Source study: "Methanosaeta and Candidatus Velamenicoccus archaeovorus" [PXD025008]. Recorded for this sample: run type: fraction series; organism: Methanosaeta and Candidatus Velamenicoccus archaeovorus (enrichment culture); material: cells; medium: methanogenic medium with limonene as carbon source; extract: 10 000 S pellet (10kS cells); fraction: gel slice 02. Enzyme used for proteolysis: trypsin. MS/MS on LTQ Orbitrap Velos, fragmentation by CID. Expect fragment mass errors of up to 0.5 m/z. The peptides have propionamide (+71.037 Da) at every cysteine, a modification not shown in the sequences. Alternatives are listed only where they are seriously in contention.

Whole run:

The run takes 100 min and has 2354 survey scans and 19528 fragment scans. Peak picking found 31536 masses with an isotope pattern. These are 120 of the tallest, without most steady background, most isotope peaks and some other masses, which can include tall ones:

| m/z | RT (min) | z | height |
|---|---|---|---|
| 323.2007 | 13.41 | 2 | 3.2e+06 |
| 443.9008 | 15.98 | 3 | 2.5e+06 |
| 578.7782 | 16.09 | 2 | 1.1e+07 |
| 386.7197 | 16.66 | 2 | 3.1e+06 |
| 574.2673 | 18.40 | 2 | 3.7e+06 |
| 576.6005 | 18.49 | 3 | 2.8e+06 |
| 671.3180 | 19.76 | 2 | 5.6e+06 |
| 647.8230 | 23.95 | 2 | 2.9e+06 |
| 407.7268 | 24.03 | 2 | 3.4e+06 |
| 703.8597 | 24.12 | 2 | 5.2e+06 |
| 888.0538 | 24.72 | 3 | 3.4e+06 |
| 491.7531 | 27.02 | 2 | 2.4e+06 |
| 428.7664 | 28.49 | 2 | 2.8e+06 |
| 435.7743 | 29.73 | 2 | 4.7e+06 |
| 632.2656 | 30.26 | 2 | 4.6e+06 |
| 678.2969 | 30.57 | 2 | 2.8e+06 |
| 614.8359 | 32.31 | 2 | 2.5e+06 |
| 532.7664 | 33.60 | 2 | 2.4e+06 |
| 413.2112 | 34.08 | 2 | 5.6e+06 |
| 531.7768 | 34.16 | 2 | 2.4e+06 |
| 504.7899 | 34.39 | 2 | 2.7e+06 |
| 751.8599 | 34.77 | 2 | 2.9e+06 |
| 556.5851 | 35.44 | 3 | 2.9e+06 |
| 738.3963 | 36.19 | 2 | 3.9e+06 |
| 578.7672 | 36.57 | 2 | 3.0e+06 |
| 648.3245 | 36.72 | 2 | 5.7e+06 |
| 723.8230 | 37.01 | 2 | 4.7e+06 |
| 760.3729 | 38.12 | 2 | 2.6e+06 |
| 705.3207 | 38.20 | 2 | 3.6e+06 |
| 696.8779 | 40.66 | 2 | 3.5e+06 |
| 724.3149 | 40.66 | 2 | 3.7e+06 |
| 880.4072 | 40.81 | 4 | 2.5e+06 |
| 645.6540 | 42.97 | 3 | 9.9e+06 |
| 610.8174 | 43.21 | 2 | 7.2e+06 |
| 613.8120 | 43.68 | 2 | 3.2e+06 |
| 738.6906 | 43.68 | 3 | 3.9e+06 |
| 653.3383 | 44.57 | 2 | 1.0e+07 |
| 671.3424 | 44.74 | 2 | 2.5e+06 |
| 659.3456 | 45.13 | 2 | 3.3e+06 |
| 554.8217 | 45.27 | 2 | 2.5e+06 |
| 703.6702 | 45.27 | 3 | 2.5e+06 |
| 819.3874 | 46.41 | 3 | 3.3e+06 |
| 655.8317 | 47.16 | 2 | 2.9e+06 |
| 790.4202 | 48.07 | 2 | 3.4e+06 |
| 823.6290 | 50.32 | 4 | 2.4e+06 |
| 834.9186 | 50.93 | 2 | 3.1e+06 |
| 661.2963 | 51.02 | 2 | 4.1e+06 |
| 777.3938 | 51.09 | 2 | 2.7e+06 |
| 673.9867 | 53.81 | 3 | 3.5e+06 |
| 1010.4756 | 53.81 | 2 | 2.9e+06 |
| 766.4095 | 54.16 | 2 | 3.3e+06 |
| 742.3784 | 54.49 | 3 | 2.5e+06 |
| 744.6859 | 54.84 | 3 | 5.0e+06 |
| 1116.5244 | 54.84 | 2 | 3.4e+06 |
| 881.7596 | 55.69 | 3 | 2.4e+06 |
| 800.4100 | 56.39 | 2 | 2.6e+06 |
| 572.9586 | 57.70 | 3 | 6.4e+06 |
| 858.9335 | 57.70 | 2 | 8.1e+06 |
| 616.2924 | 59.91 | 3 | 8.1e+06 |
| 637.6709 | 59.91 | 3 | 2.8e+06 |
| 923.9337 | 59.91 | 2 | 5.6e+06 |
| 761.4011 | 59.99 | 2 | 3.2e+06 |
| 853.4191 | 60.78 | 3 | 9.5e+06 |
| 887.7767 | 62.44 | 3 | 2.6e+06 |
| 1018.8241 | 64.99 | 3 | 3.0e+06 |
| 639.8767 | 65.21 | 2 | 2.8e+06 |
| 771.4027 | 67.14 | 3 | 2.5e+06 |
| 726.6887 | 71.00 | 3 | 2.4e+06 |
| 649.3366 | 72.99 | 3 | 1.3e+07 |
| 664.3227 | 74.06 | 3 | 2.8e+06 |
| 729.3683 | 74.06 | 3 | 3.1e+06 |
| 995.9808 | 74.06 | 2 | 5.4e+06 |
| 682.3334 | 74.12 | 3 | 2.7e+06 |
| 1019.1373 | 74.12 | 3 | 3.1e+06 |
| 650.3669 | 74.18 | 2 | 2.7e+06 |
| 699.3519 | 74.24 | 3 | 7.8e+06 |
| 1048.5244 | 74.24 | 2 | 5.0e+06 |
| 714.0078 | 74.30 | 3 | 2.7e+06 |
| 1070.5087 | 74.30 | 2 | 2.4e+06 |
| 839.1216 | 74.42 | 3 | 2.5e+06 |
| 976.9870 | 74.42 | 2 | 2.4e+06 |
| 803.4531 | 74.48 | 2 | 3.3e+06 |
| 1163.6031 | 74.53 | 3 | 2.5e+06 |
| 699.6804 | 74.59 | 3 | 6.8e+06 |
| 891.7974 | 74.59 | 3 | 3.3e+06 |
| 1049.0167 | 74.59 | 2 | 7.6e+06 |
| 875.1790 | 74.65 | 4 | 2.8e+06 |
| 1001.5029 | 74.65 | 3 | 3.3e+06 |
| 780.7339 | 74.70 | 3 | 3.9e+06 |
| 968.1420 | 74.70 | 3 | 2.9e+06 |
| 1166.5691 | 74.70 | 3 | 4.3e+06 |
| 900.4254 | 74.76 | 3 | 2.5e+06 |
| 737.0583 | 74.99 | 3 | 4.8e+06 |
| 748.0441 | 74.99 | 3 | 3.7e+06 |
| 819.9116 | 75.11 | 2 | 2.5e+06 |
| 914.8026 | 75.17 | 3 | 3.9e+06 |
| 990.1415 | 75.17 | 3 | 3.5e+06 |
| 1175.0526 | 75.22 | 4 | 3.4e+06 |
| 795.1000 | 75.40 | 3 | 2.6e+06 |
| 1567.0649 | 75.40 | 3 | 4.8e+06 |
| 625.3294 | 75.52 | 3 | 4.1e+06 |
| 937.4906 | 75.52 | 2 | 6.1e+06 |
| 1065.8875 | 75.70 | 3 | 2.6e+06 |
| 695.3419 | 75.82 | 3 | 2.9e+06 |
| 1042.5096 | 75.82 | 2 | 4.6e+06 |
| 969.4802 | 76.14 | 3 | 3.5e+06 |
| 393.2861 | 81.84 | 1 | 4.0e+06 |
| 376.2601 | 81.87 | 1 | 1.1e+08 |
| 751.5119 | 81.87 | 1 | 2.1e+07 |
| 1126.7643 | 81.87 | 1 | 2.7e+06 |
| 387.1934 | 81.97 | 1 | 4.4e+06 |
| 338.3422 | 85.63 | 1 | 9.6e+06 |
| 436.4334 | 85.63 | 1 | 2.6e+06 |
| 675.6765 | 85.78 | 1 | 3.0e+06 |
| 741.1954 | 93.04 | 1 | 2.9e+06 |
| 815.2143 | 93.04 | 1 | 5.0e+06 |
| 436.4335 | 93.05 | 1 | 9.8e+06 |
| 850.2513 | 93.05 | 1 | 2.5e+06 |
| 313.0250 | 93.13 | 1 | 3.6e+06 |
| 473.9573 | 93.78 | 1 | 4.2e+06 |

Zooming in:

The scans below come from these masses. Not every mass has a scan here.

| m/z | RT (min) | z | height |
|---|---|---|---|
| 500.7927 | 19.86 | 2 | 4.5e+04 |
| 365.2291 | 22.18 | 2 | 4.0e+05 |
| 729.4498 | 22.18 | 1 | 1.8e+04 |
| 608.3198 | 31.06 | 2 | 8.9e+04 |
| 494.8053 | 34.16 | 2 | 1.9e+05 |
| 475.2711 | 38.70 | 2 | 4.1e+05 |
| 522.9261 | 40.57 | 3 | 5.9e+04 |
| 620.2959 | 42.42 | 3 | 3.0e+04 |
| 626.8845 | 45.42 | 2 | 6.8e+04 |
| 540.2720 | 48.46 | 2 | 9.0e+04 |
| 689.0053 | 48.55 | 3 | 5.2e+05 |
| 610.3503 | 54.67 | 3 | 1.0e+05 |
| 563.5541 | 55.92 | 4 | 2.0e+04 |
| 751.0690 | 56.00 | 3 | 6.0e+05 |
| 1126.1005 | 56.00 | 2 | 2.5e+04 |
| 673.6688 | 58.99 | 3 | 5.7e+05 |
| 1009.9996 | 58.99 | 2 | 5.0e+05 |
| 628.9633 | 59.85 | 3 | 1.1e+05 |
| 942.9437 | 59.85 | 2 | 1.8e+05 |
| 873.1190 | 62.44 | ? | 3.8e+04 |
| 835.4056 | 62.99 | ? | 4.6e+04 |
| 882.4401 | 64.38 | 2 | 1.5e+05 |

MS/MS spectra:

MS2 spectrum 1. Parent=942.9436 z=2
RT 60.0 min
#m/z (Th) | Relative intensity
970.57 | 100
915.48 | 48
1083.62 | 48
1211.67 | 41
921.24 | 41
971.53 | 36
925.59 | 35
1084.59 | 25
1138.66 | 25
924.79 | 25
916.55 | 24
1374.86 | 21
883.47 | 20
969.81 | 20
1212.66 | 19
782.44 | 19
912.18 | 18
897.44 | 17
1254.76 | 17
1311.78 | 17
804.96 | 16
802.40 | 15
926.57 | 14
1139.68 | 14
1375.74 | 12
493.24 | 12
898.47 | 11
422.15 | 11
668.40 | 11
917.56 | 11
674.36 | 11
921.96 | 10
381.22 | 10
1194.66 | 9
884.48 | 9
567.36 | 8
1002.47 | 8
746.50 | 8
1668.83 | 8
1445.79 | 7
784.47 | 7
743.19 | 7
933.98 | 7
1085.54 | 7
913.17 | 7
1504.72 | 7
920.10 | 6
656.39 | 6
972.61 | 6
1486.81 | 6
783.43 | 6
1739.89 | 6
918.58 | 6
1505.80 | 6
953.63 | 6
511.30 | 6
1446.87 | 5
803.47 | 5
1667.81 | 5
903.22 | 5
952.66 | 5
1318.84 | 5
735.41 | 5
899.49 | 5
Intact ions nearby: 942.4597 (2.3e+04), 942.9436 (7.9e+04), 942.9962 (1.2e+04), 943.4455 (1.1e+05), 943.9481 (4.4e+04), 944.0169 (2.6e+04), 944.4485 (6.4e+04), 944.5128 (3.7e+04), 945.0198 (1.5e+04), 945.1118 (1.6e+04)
Call: EFYAYQISTNTWYAK, 0.99
Matched peaks:
381.22	y3
422.15	b3-H2O
493.24	b4-H2O
511.30	b4
567.36	y4
656.39	b5-H2O
668.40	y5
674.36	b5
782.44	y6
783.43	y6 13C
784.47	b6-H2O
802.40	b6
803.47	b6 13C
804.96	y13++
883.47	y7
884.48	y7 13C
897.44	b7-H2O
915.48	b7
916.55	b7 13C
933.98	prec-H2O++
953.63	y8-NH3
970.57	y8
971.53	y8 13C
1002.47	b8
1083.62	y9
1084.59	y9 13C
1194.66	y10-NH3
1211.67	y10
1212.66	y10 13C
1318.84	b11
1374.86	y11
1375.74	y11 13C
1445.79	y12
1446.87	y12 13C
1486.81	b12-H2O
1504.72	b12
1505.80	b12 13C
1667.81	b13

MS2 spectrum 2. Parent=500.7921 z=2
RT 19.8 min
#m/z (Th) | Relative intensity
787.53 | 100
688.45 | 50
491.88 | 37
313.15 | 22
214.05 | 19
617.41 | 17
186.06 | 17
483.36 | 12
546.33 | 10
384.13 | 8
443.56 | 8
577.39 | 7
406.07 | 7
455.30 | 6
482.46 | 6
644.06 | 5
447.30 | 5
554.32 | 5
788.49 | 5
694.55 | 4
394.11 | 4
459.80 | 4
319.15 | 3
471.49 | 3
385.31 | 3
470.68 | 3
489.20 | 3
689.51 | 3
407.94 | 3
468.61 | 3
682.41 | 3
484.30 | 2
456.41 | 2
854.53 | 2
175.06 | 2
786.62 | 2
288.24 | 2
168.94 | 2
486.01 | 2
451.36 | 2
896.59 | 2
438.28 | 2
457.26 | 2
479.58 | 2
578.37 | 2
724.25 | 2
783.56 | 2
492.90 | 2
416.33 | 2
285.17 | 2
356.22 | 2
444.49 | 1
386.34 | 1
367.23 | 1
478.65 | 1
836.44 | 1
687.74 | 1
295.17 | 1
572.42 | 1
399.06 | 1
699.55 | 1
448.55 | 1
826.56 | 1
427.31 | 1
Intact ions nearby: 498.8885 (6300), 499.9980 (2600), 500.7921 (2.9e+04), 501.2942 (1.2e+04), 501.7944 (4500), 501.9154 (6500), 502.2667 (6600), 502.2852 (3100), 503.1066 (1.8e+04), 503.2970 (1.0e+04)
Call: NVVAAVQTAK, 0.99
Matched peaks:
186.06	a2
214.05	b2
313.15	b3
319.15	y3
384.13	b4
385.31	b4 13C
447.30	y4
455.30	b5
456.41	b5 13C
491.88	prec-H2O++
546.33	y5
554.32	b6
617.41	y6
682.41	b7
688.45	y7
689.51	y7 13C
787.53	y8
788.49	y8 13C
854.53	b9

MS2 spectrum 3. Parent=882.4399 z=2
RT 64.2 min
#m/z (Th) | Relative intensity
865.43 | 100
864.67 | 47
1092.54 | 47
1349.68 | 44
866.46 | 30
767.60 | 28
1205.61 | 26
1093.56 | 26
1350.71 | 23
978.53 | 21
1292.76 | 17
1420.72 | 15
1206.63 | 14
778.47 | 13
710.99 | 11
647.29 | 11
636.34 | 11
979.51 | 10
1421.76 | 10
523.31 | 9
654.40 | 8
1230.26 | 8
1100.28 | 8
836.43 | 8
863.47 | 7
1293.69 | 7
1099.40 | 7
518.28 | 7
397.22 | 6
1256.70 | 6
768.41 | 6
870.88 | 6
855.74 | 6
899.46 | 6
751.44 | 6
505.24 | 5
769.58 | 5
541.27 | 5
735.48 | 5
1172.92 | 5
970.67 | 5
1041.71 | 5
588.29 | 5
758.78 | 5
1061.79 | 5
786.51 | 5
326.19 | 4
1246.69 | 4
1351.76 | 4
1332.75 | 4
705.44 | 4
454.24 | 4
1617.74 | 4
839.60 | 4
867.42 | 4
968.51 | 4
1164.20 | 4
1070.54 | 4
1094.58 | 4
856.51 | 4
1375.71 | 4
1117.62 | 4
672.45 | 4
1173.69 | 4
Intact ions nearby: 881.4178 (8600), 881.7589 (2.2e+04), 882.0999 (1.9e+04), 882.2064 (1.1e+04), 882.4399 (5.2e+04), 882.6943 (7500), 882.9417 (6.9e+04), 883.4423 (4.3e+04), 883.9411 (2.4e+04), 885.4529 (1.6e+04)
Call: ETLAGSLNISMEELEK, 0.99
Matched peaks:
326.19	b3-H2O
397.22	b4-H2O
454.24	b5-H2O
518.28	y4
541.27	b6-H2O
647.29	y5
654.40	b7-H2O
672.45	b7
710.99	y13++
767.60	y14++
778.47	y6
786.51	b8
865.43	y7
866.46	y7 13C
899.46	b9
968.51	b10-H2O
978.53	y8
979.51	y8 13C
1092.54	y9
1093.56	y9 13C
1117.62	b11
1205.61	y10
1206.63	y10 13C
1246.69	b12
1292.76	y11
1293.69	y11 13C
1332.75	y12-NH3
1349.68	y12
1350.71	y12 13C
1375.71	b13
1420.72	y13
1421.76	y13 13C
1617.74	b15

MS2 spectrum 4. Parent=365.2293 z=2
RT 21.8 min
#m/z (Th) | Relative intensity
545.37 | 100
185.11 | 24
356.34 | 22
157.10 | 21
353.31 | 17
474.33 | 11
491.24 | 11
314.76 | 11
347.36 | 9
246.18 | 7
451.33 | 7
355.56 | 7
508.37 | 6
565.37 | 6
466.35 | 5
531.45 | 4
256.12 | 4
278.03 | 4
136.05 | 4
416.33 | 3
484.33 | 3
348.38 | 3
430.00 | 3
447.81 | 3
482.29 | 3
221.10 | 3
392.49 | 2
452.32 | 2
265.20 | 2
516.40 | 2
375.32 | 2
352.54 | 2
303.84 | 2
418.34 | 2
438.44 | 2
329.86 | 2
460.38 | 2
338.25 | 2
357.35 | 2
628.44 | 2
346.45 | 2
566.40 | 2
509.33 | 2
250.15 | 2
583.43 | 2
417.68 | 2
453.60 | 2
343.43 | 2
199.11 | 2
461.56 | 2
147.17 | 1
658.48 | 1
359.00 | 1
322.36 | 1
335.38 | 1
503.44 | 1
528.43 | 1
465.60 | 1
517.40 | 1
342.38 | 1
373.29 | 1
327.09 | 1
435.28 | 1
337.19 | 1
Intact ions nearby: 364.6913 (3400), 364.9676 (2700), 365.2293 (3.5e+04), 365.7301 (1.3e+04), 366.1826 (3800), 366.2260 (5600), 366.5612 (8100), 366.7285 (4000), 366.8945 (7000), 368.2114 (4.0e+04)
Call: ALAVEVK, 0.99
Matched peaks:
157.10	a2
185.11	b2
246.18	y2
256.12	b3
329.86	y6++
356.34	prec-H2O++
375.32	y3
466.35	b5-H2O
474.33	y4
484.33	b5
545.37	y5
565.37	b6-H2O
566.40	b6-H2O 13C

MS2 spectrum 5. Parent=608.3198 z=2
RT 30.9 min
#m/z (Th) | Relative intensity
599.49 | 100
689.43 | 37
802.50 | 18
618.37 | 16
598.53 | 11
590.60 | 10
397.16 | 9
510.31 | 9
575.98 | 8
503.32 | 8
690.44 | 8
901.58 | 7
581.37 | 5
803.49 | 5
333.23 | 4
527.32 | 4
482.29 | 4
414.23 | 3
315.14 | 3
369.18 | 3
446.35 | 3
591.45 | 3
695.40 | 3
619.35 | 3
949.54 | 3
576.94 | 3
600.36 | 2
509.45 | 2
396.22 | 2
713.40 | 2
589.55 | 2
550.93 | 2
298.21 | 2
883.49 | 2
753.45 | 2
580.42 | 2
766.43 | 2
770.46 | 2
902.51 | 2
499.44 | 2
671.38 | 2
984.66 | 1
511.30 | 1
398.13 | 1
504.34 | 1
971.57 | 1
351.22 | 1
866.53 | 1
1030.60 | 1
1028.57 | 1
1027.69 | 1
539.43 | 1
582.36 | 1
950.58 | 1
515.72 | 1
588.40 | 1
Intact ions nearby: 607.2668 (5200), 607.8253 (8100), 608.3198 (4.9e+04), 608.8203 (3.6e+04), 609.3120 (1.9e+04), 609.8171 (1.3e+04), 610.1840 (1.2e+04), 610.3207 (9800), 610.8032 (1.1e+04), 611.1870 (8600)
Call: QGEVIADGIGTR, 0.99
Matched peaks:
315.14	b3
333.23	y3
396.22	b4-H2O
397.16	b4-NH3
398.13	b4-NH3 13C
414.23	b4
446.35	y4
503.32	y5
504.34	y5 13C
509.45	b5-H2O
510.31	b5-NH3
511.30	b5-NH3 13C
527.32	b5
581.37	b6-NH3
582.36	b6-NH3 13C
598.53	b6
599.49	prec-H2O++
618.37	y6
619.35	y6 13C
689.43	y7
690.44	y7 13C
695.40	b7-H2O
713.40	b7
802.50	y8
803.49	y8 13C
901.58	y9
902.51	y9 13C

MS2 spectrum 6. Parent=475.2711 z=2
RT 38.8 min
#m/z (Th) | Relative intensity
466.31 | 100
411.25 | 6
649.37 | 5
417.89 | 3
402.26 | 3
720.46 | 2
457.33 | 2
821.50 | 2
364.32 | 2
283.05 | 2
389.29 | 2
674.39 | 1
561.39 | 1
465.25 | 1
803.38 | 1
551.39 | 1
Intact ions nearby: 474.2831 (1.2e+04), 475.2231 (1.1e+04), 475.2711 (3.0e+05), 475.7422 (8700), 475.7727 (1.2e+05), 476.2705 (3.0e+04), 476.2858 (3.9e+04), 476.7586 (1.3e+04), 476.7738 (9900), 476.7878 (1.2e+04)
Call: GATAFILEK, 0.99
Matched peaks:
389.29	y3
411.25	y7++
466.31	prec-H2O++
561.39	b6
649.37	y5
674.39	b7
720.46	y6
821.50	y7

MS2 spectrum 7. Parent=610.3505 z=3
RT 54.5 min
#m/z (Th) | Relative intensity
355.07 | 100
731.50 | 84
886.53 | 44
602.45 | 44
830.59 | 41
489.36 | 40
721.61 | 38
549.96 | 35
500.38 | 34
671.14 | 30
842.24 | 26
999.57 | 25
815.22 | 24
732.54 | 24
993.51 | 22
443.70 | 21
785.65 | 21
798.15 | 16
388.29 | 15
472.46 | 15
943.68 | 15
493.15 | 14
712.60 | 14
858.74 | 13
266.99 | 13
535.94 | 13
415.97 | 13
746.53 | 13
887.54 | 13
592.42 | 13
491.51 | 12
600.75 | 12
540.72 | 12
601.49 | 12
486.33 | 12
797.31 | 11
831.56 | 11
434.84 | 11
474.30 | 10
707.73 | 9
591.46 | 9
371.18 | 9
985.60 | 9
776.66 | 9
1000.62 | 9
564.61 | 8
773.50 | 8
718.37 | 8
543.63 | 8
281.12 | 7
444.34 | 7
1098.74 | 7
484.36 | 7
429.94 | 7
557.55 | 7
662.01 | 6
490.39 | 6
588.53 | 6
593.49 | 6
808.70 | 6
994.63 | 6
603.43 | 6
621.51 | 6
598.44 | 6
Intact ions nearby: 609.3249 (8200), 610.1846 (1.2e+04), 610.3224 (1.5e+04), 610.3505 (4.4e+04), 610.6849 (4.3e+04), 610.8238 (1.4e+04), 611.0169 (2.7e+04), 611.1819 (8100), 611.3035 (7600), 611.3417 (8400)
Call: ISAERETVLVEITQLK, 0.99
Matched peaks:
388.29	y3
415.97	y7++
434.84	b8-H2O++
443.70	b8++
472.46	y8++
489.36	y4
490.39	y4 13C
491.51	b9-H2O++
500.38	b9++
549.96	b10++
557.55	b5
602.45	y5
603.43	y5 13C
662.01	b12-H2O++
671.14	b12++
712.60	b13-H2O++
721.61	b13++
731.50	y6
732.54	y6 13C
776.66	b14-H2O++
785.65	b14++
815.22	y14++
830.59	y7
831.56	y7 13C
842.24	b15++
858.74	y15++
886.53	b8
887.54	b8 13C
943.68	y8
999.57	b9
1000.62	b9 13C
1098.74	b10

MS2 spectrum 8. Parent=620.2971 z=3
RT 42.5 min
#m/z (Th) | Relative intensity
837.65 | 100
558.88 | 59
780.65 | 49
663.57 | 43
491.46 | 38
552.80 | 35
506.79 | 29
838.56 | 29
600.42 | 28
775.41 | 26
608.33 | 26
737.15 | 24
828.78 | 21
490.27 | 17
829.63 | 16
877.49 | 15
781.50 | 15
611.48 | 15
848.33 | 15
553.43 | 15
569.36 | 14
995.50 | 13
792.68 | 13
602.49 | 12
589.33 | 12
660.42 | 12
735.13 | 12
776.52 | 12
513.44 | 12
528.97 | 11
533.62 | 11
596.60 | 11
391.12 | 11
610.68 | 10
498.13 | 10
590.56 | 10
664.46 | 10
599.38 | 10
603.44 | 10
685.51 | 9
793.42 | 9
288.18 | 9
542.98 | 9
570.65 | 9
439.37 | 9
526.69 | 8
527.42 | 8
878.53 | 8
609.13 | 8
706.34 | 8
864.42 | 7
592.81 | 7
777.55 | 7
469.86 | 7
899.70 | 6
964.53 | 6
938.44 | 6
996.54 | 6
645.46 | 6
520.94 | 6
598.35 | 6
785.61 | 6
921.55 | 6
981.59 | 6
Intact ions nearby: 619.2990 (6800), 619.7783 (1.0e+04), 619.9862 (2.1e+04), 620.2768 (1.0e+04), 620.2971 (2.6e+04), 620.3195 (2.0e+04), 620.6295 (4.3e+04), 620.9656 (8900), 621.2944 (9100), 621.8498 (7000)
Call: YKGEDLSAGYDAVVDEK, 0.99
Matched peaks:
391.12	y3
469.86	y8++
490.27	y4
498.13	y9++
542.98	b10++
589.33	y5
600.42	b11++
660.42	y6
685.51	b13++
706.34	b6
735.13	b14++
775.41	y7
776.52	y7 13C
792.68	b15++
793.42	b7
864.42	b8
921.55	b9
938.44	y8
995.50	y9
996.54	y9 13C

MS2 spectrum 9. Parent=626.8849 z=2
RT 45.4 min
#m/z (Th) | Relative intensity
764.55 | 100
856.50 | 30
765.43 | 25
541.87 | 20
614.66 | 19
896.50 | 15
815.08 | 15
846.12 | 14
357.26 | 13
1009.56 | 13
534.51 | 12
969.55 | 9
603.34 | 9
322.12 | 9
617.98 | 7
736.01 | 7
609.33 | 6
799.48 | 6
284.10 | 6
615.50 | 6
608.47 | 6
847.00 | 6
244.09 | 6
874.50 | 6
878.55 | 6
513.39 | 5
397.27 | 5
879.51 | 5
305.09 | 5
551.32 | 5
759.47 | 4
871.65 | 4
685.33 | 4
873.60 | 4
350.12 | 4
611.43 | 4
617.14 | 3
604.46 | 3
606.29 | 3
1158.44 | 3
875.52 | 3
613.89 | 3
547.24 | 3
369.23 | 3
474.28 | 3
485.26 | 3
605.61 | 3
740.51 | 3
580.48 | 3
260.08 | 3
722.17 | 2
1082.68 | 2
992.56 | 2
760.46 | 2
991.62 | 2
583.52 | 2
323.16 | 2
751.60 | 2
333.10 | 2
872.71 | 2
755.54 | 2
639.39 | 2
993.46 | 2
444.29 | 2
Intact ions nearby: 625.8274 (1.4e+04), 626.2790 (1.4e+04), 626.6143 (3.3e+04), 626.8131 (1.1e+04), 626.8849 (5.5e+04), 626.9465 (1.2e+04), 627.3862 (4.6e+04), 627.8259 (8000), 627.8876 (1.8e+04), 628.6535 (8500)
Call: AVLIGNATGVLPK, 0.99
Matched peaks:
244.09	y2
284.10	b3
357.26	y3
369.23	a4
397.27	b4
485.26	y10++
513.39	y5
541.87	y11++
551.32	b6-NH3
639.39	b7
685.33	y7
740.51	b8
799.48	y8
856.50	y9
878.55	b10-H2O
896.50	b10
969.55	y10
991.62	b11-H2O
992.56	b11-NH3
1009.56	b11
1082.68	y11

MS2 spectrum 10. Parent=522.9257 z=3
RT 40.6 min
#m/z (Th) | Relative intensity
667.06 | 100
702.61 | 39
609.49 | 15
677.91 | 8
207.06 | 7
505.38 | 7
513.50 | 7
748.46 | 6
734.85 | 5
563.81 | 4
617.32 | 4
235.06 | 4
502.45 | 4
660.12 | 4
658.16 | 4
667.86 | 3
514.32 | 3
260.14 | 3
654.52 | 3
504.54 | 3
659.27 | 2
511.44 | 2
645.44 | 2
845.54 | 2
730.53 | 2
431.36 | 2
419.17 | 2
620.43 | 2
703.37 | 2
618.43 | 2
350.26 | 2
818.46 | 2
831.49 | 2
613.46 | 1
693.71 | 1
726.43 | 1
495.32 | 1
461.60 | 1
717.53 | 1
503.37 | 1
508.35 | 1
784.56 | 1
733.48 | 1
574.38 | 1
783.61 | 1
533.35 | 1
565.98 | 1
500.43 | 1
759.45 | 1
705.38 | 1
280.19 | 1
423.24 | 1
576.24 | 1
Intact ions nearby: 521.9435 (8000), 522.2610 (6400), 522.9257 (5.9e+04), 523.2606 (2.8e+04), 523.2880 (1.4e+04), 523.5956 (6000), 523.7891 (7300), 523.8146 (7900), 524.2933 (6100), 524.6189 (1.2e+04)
Call: YADSREDLDLEIK, 0.99
Matched peaks:
207.06	a2
235.06	b2
260.14	y2
502.45	y4
503.37	y4 13C
609.49	y10++
617.32	y5
618.43	y5 13C
645.44	b11-H2O++
654.52	b11++
667.06	y11++
702.61	y12++
845.54	y7

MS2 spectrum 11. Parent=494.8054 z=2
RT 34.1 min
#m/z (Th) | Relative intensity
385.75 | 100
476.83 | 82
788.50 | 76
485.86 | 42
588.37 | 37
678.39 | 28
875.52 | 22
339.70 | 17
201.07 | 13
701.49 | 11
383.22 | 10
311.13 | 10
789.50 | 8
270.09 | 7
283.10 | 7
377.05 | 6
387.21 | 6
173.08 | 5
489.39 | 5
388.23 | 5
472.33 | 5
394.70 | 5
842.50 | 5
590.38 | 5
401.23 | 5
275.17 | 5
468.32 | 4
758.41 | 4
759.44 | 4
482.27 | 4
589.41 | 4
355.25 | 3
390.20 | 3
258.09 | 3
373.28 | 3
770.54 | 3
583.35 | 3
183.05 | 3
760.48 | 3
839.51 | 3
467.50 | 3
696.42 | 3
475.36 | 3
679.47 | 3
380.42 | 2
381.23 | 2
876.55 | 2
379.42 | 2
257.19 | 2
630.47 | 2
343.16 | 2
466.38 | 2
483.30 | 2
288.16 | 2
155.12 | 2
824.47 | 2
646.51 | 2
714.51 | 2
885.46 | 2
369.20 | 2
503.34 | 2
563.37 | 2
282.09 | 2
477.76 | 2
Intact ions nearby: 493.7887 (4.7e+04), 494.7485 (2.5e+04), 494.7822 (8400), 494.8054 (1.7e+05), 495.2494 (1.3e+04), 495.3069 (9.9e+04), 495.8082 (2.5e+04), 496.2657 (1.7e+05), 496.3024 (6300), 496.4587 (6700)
Call: ISSLVTLQK, 0.99
Matched peaks:
173.08	a2
183.05	b2-H2O
201.07	b2
257.19	y2-H2O
270.09	b3-H2O
275.17	y2
288.16	b3
373.28	a4
383.22	b4-H2O
385.75	y7-H2O++
388.23	y3
394.70	y7++
401.23	b4
482.27	b5-H2O
485.86	prec-H2O++
489.39	y4
583.35	b6-H2O
588.37	y5
589.41	y5 13C
696.42	b7-H2O
701.49	y6
714.51	b7
770.54	y7-H2O
788.50	y7
789.50	y7 13C
824.47	b8-H2O
842.50	b8
875.52	y8
876.55	y8 13C

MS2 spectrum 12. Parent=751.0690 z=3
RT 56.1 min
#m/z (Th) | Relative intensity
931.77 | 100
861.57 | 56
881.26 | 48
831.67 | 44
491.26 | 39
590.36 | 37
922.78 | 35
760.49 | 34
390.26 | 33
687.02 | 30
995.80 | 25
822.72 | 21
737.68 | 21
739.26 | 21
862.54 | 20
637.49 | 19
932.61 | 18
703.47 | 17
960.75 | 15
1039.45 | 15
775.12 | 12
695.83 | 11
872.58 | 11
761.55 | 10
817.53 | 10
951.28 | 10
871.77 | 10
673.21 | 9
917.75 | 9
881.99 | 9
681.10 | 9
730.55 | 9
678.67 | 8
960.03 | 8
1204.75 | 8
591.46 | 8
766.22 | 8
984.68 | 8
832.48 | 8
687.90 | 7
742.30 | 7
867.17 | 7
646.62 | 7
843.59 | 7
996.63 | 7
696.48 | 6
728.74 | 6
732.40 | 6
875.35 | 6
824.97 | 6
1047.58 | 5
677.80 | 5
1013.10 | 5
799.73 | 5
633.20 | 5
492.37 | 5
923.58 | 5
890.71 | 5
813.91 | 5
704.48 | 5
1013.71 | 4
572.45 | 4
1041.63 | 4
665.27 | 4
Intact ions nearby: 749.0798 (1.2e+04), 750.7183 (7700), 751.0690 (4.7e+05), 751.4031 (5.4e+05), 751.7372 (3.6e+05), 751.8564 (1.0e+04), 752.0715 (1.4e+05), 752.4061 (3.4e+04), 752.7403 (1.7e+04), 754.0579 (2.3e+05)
Call: LLTGNKEDIGYSVTGLVTGASR, 0.99
Matched peaks:
390.26	y4
491.26	y5
492.37	y5 13C
572.45	y6-H2O
590.36	y6
591.46	y6 13C
637.49	b12-H2O++
646.62	b12++
687.02	b13-H2O++
695.83	b13++
703.47	y7
704.48	y7 13C
760.49	y8
761.55	y8 13C
775.12	b15++
822.72	b16-H2O++
831.67	b16++
861.57	y9
862.54	y9 13C
881.26	b17++
922.78	b18-H2O++
931.77	b18++
951.28	b19-H2O++
960.03	b19++
984.68	b9
995.80	b20++
1013.10	y20++
1039.45	b21++
1041.63	b10
1047.58	y11
1204.75	b11

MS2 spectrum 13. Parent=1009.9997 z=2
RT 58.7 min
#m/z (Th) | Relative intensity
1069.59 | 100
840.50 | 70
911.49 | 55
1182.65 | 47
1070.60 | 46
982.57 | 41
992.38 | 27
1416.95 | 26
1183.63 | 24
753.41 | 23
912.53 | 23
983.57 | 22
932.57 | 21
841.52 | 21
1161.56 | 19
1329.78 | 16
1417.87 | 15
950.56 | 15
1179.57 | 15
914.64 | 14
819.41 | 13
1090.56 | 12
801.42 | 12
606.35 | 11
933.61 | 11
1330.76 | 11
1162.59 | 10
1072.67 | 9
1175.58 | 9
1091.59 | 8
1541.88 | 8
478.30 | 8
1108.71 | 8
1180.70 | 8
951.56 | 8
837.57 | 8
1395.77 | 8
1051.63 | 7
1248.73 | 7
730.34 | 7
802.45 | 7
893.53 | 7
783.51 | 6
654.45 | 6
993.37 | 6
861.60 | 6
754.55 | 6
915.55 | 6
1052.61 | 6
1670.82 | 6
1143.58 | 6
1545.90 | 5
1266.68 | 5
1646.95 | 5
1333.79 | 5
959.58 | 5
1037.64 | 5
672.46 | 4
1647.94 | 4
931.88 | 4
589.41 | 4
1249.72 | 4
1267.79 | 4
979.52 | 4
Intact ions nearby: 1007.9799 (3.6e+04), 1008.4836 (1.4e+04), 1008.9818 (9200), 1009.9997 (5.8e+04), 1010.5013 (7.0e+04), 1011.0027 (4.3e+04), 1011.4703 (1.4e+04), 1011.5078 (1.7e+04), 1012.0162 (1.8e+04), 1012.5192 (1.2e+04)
Call: ASLTTESFISAASFQETTK, 0.99
Matched peaks:
478.30	y4
589.41	y5-NH3
606.35	y5
672.46	b7-H2O
753.41	y6
754.55	y6 13C
819.41	b8-H2O
837.57	b8
840.50	y7
841.52	y7 13C
893.53	y8-H2O
911.49	y8
912.53	y8 13C
932.57	b9-H2O
933.61	b9-H2O 13C
950.56	b9
951.56	b9 13C
982.57	y9
983.57	y9 13C
1037.64	b10
1051.63	y10-H2O
1069.59	y10
1070.60	y10 13C
1090.56	b11-H2O
1091.59	b11-H2O 13C
1108.71	b11
1161.56	b12-H2O
1162.59	b12-H2O 13C
1179.57	b12
1180.70	b12 13C
1182.65	y11
1183.63	y11 13C
1248.73	b13-H2O
1249.72	b13-H2O 13C
1266.68	b13
1267.79	b13 13C
1329.78	y12
1330.76	y12 13C
1395.77	b14-H2O
1416.95	y13
1417.87	y13 13C
1541.88	b15
1545.90	y14
1646.95	y15
1647.94	y15 13C
1670.82	b16

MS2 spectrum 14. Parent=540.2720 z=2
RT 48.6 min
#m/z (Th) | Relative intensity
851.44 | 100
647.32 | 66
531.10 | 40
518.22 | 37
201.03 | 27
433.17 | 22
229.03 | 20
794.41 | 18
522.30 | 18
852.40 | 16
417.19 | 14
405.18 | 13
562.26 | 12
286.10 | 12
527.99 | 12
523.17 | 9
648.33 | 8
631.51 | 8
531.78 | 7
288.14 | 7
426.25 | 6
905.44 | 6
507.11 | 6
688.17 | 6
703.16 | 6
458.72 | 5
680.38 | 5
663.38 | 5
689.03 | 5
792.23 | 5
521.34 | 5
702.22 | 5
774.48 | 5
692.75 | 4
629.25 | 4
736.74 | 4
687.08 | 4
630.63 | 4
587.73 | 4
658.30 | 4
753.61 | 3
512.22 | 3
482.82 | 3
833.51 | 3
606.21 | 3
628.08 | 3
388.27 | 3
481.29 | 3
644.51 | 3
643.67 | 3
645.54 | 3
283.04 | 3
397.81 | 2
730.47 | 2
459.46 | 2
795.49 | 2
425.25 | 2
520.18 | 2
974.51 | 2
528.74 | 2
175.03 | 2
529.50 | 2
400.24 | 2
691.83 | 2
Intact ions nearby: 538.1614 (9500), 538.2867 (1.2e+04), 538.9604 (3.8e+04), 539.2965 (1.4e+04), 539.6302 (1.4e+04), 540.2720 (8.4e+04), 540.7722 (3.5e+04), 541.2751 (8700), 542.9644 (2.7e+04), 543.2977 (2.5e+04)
Call: DLGFETEIR, 0.99
Matched peaks:
175.03	y1
201.03	a2
229.03	b2
286.10	b3
288.14	y2
400.24	y3-NH3
405.18	a4
417.19	y3
433.17	b4
518.22	y4
531.10	prec-H2O++
562.26	b5
629.25	y5-H2O
647.32	y5
648.33	y5 13C
663.38	b6
792.23	b7
794.41	y6
795.49	y6 13C
851.44	y7
852.40	y7 13C
905.44	b8

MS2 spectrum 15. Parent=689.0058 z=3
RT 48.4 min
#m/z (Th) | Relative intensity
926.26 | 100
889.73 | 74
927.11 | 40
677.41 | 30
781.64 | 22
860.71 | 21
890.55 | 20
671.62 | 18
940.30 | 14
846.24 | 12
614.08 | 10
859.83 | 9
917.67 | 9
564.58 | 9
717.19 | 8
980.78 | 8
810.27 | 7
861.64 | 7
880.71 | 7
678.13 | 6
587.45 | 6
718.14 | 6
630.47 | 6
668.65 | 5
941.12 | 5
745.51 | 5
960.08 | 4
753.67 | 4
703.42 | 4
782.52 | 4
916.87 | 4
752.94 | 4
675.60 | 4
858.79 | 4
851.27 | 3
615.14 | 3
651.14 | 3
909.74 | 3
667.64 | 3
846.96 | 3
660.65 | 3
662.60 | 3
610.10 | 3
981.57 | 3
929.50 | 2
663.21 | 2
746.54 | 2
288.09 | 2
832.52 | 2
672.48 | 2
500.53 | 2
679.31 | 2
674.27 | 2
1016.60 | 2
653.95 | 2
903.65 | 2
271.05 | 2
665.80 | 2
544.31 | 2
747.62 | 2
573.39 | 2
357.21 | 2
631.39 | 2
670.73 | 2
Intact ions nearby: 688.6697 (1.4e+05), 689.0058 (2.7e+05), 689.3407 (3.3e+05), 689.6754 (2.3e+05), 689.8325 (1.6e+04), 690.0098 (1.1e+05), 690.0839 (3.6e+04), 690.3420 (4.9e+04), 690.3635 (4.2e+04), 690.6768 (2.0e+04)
Call: WTSEGYDVGAVRDNINIR, 0.98
Matched peaks:
564.58	y10++ or y15+++
614.08	y11++
671.62	y12++
752.94	y13++
781.64	y14++
832.52	b15++
846.24	y15++
889.73	y16++ or b16++
940.30	y17++

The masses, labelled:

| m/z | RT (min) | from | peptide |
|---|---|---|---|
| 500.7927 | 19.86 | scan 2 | NVVAAVQTAK |
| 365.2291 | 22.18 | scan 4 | ALAVEVK |
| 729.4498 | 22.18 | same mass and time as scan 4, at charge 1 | ALAVEVK |
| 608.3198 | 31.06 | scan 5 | QGEVIADGIGTR |
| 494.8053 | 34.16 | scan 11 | ISSLVTLQK |
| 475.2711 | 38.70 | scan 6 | GATAFILEK |
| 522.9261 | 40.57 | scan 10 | YADSREDLDLEIK |
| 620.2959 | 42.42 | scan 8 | YKGEDLSAGYDAVVDEK |
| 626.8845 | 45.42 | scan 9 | AVLIGNATGVLPK |
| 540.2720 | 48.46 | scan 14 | DLGFETEIR |
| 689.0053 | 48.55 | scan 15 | WTSEGYDVGAVRDNINIR |
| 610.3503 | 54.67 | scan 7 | ISAERETVLVEITQLK |
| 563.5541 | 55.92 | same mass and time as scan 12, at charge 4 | LLTGNKEDIGYSVTGLVTGASR |
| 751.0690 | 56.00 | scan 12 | LLTGNKEDIGYSVTGLVTGASR |
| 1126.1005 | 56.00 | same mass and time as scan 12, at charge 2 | LLTGNKEDIGYSVTGLVTGASR |
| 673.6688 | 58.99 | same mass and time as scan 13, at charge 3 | ASLTTESFISAASFQETTK |
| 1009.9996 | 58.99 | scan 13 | ASLTTESFISAASFQETTK |
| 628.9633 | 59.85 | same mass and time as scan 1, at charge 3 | EFYAYQISTNTWYAK |
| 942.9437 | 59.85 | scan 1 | EFYAYQISTNTWYAK |
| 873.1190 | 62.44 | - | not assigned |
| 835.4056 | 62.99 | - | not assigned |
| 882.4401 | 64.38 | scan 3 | ETLAGSLNISMEELEK |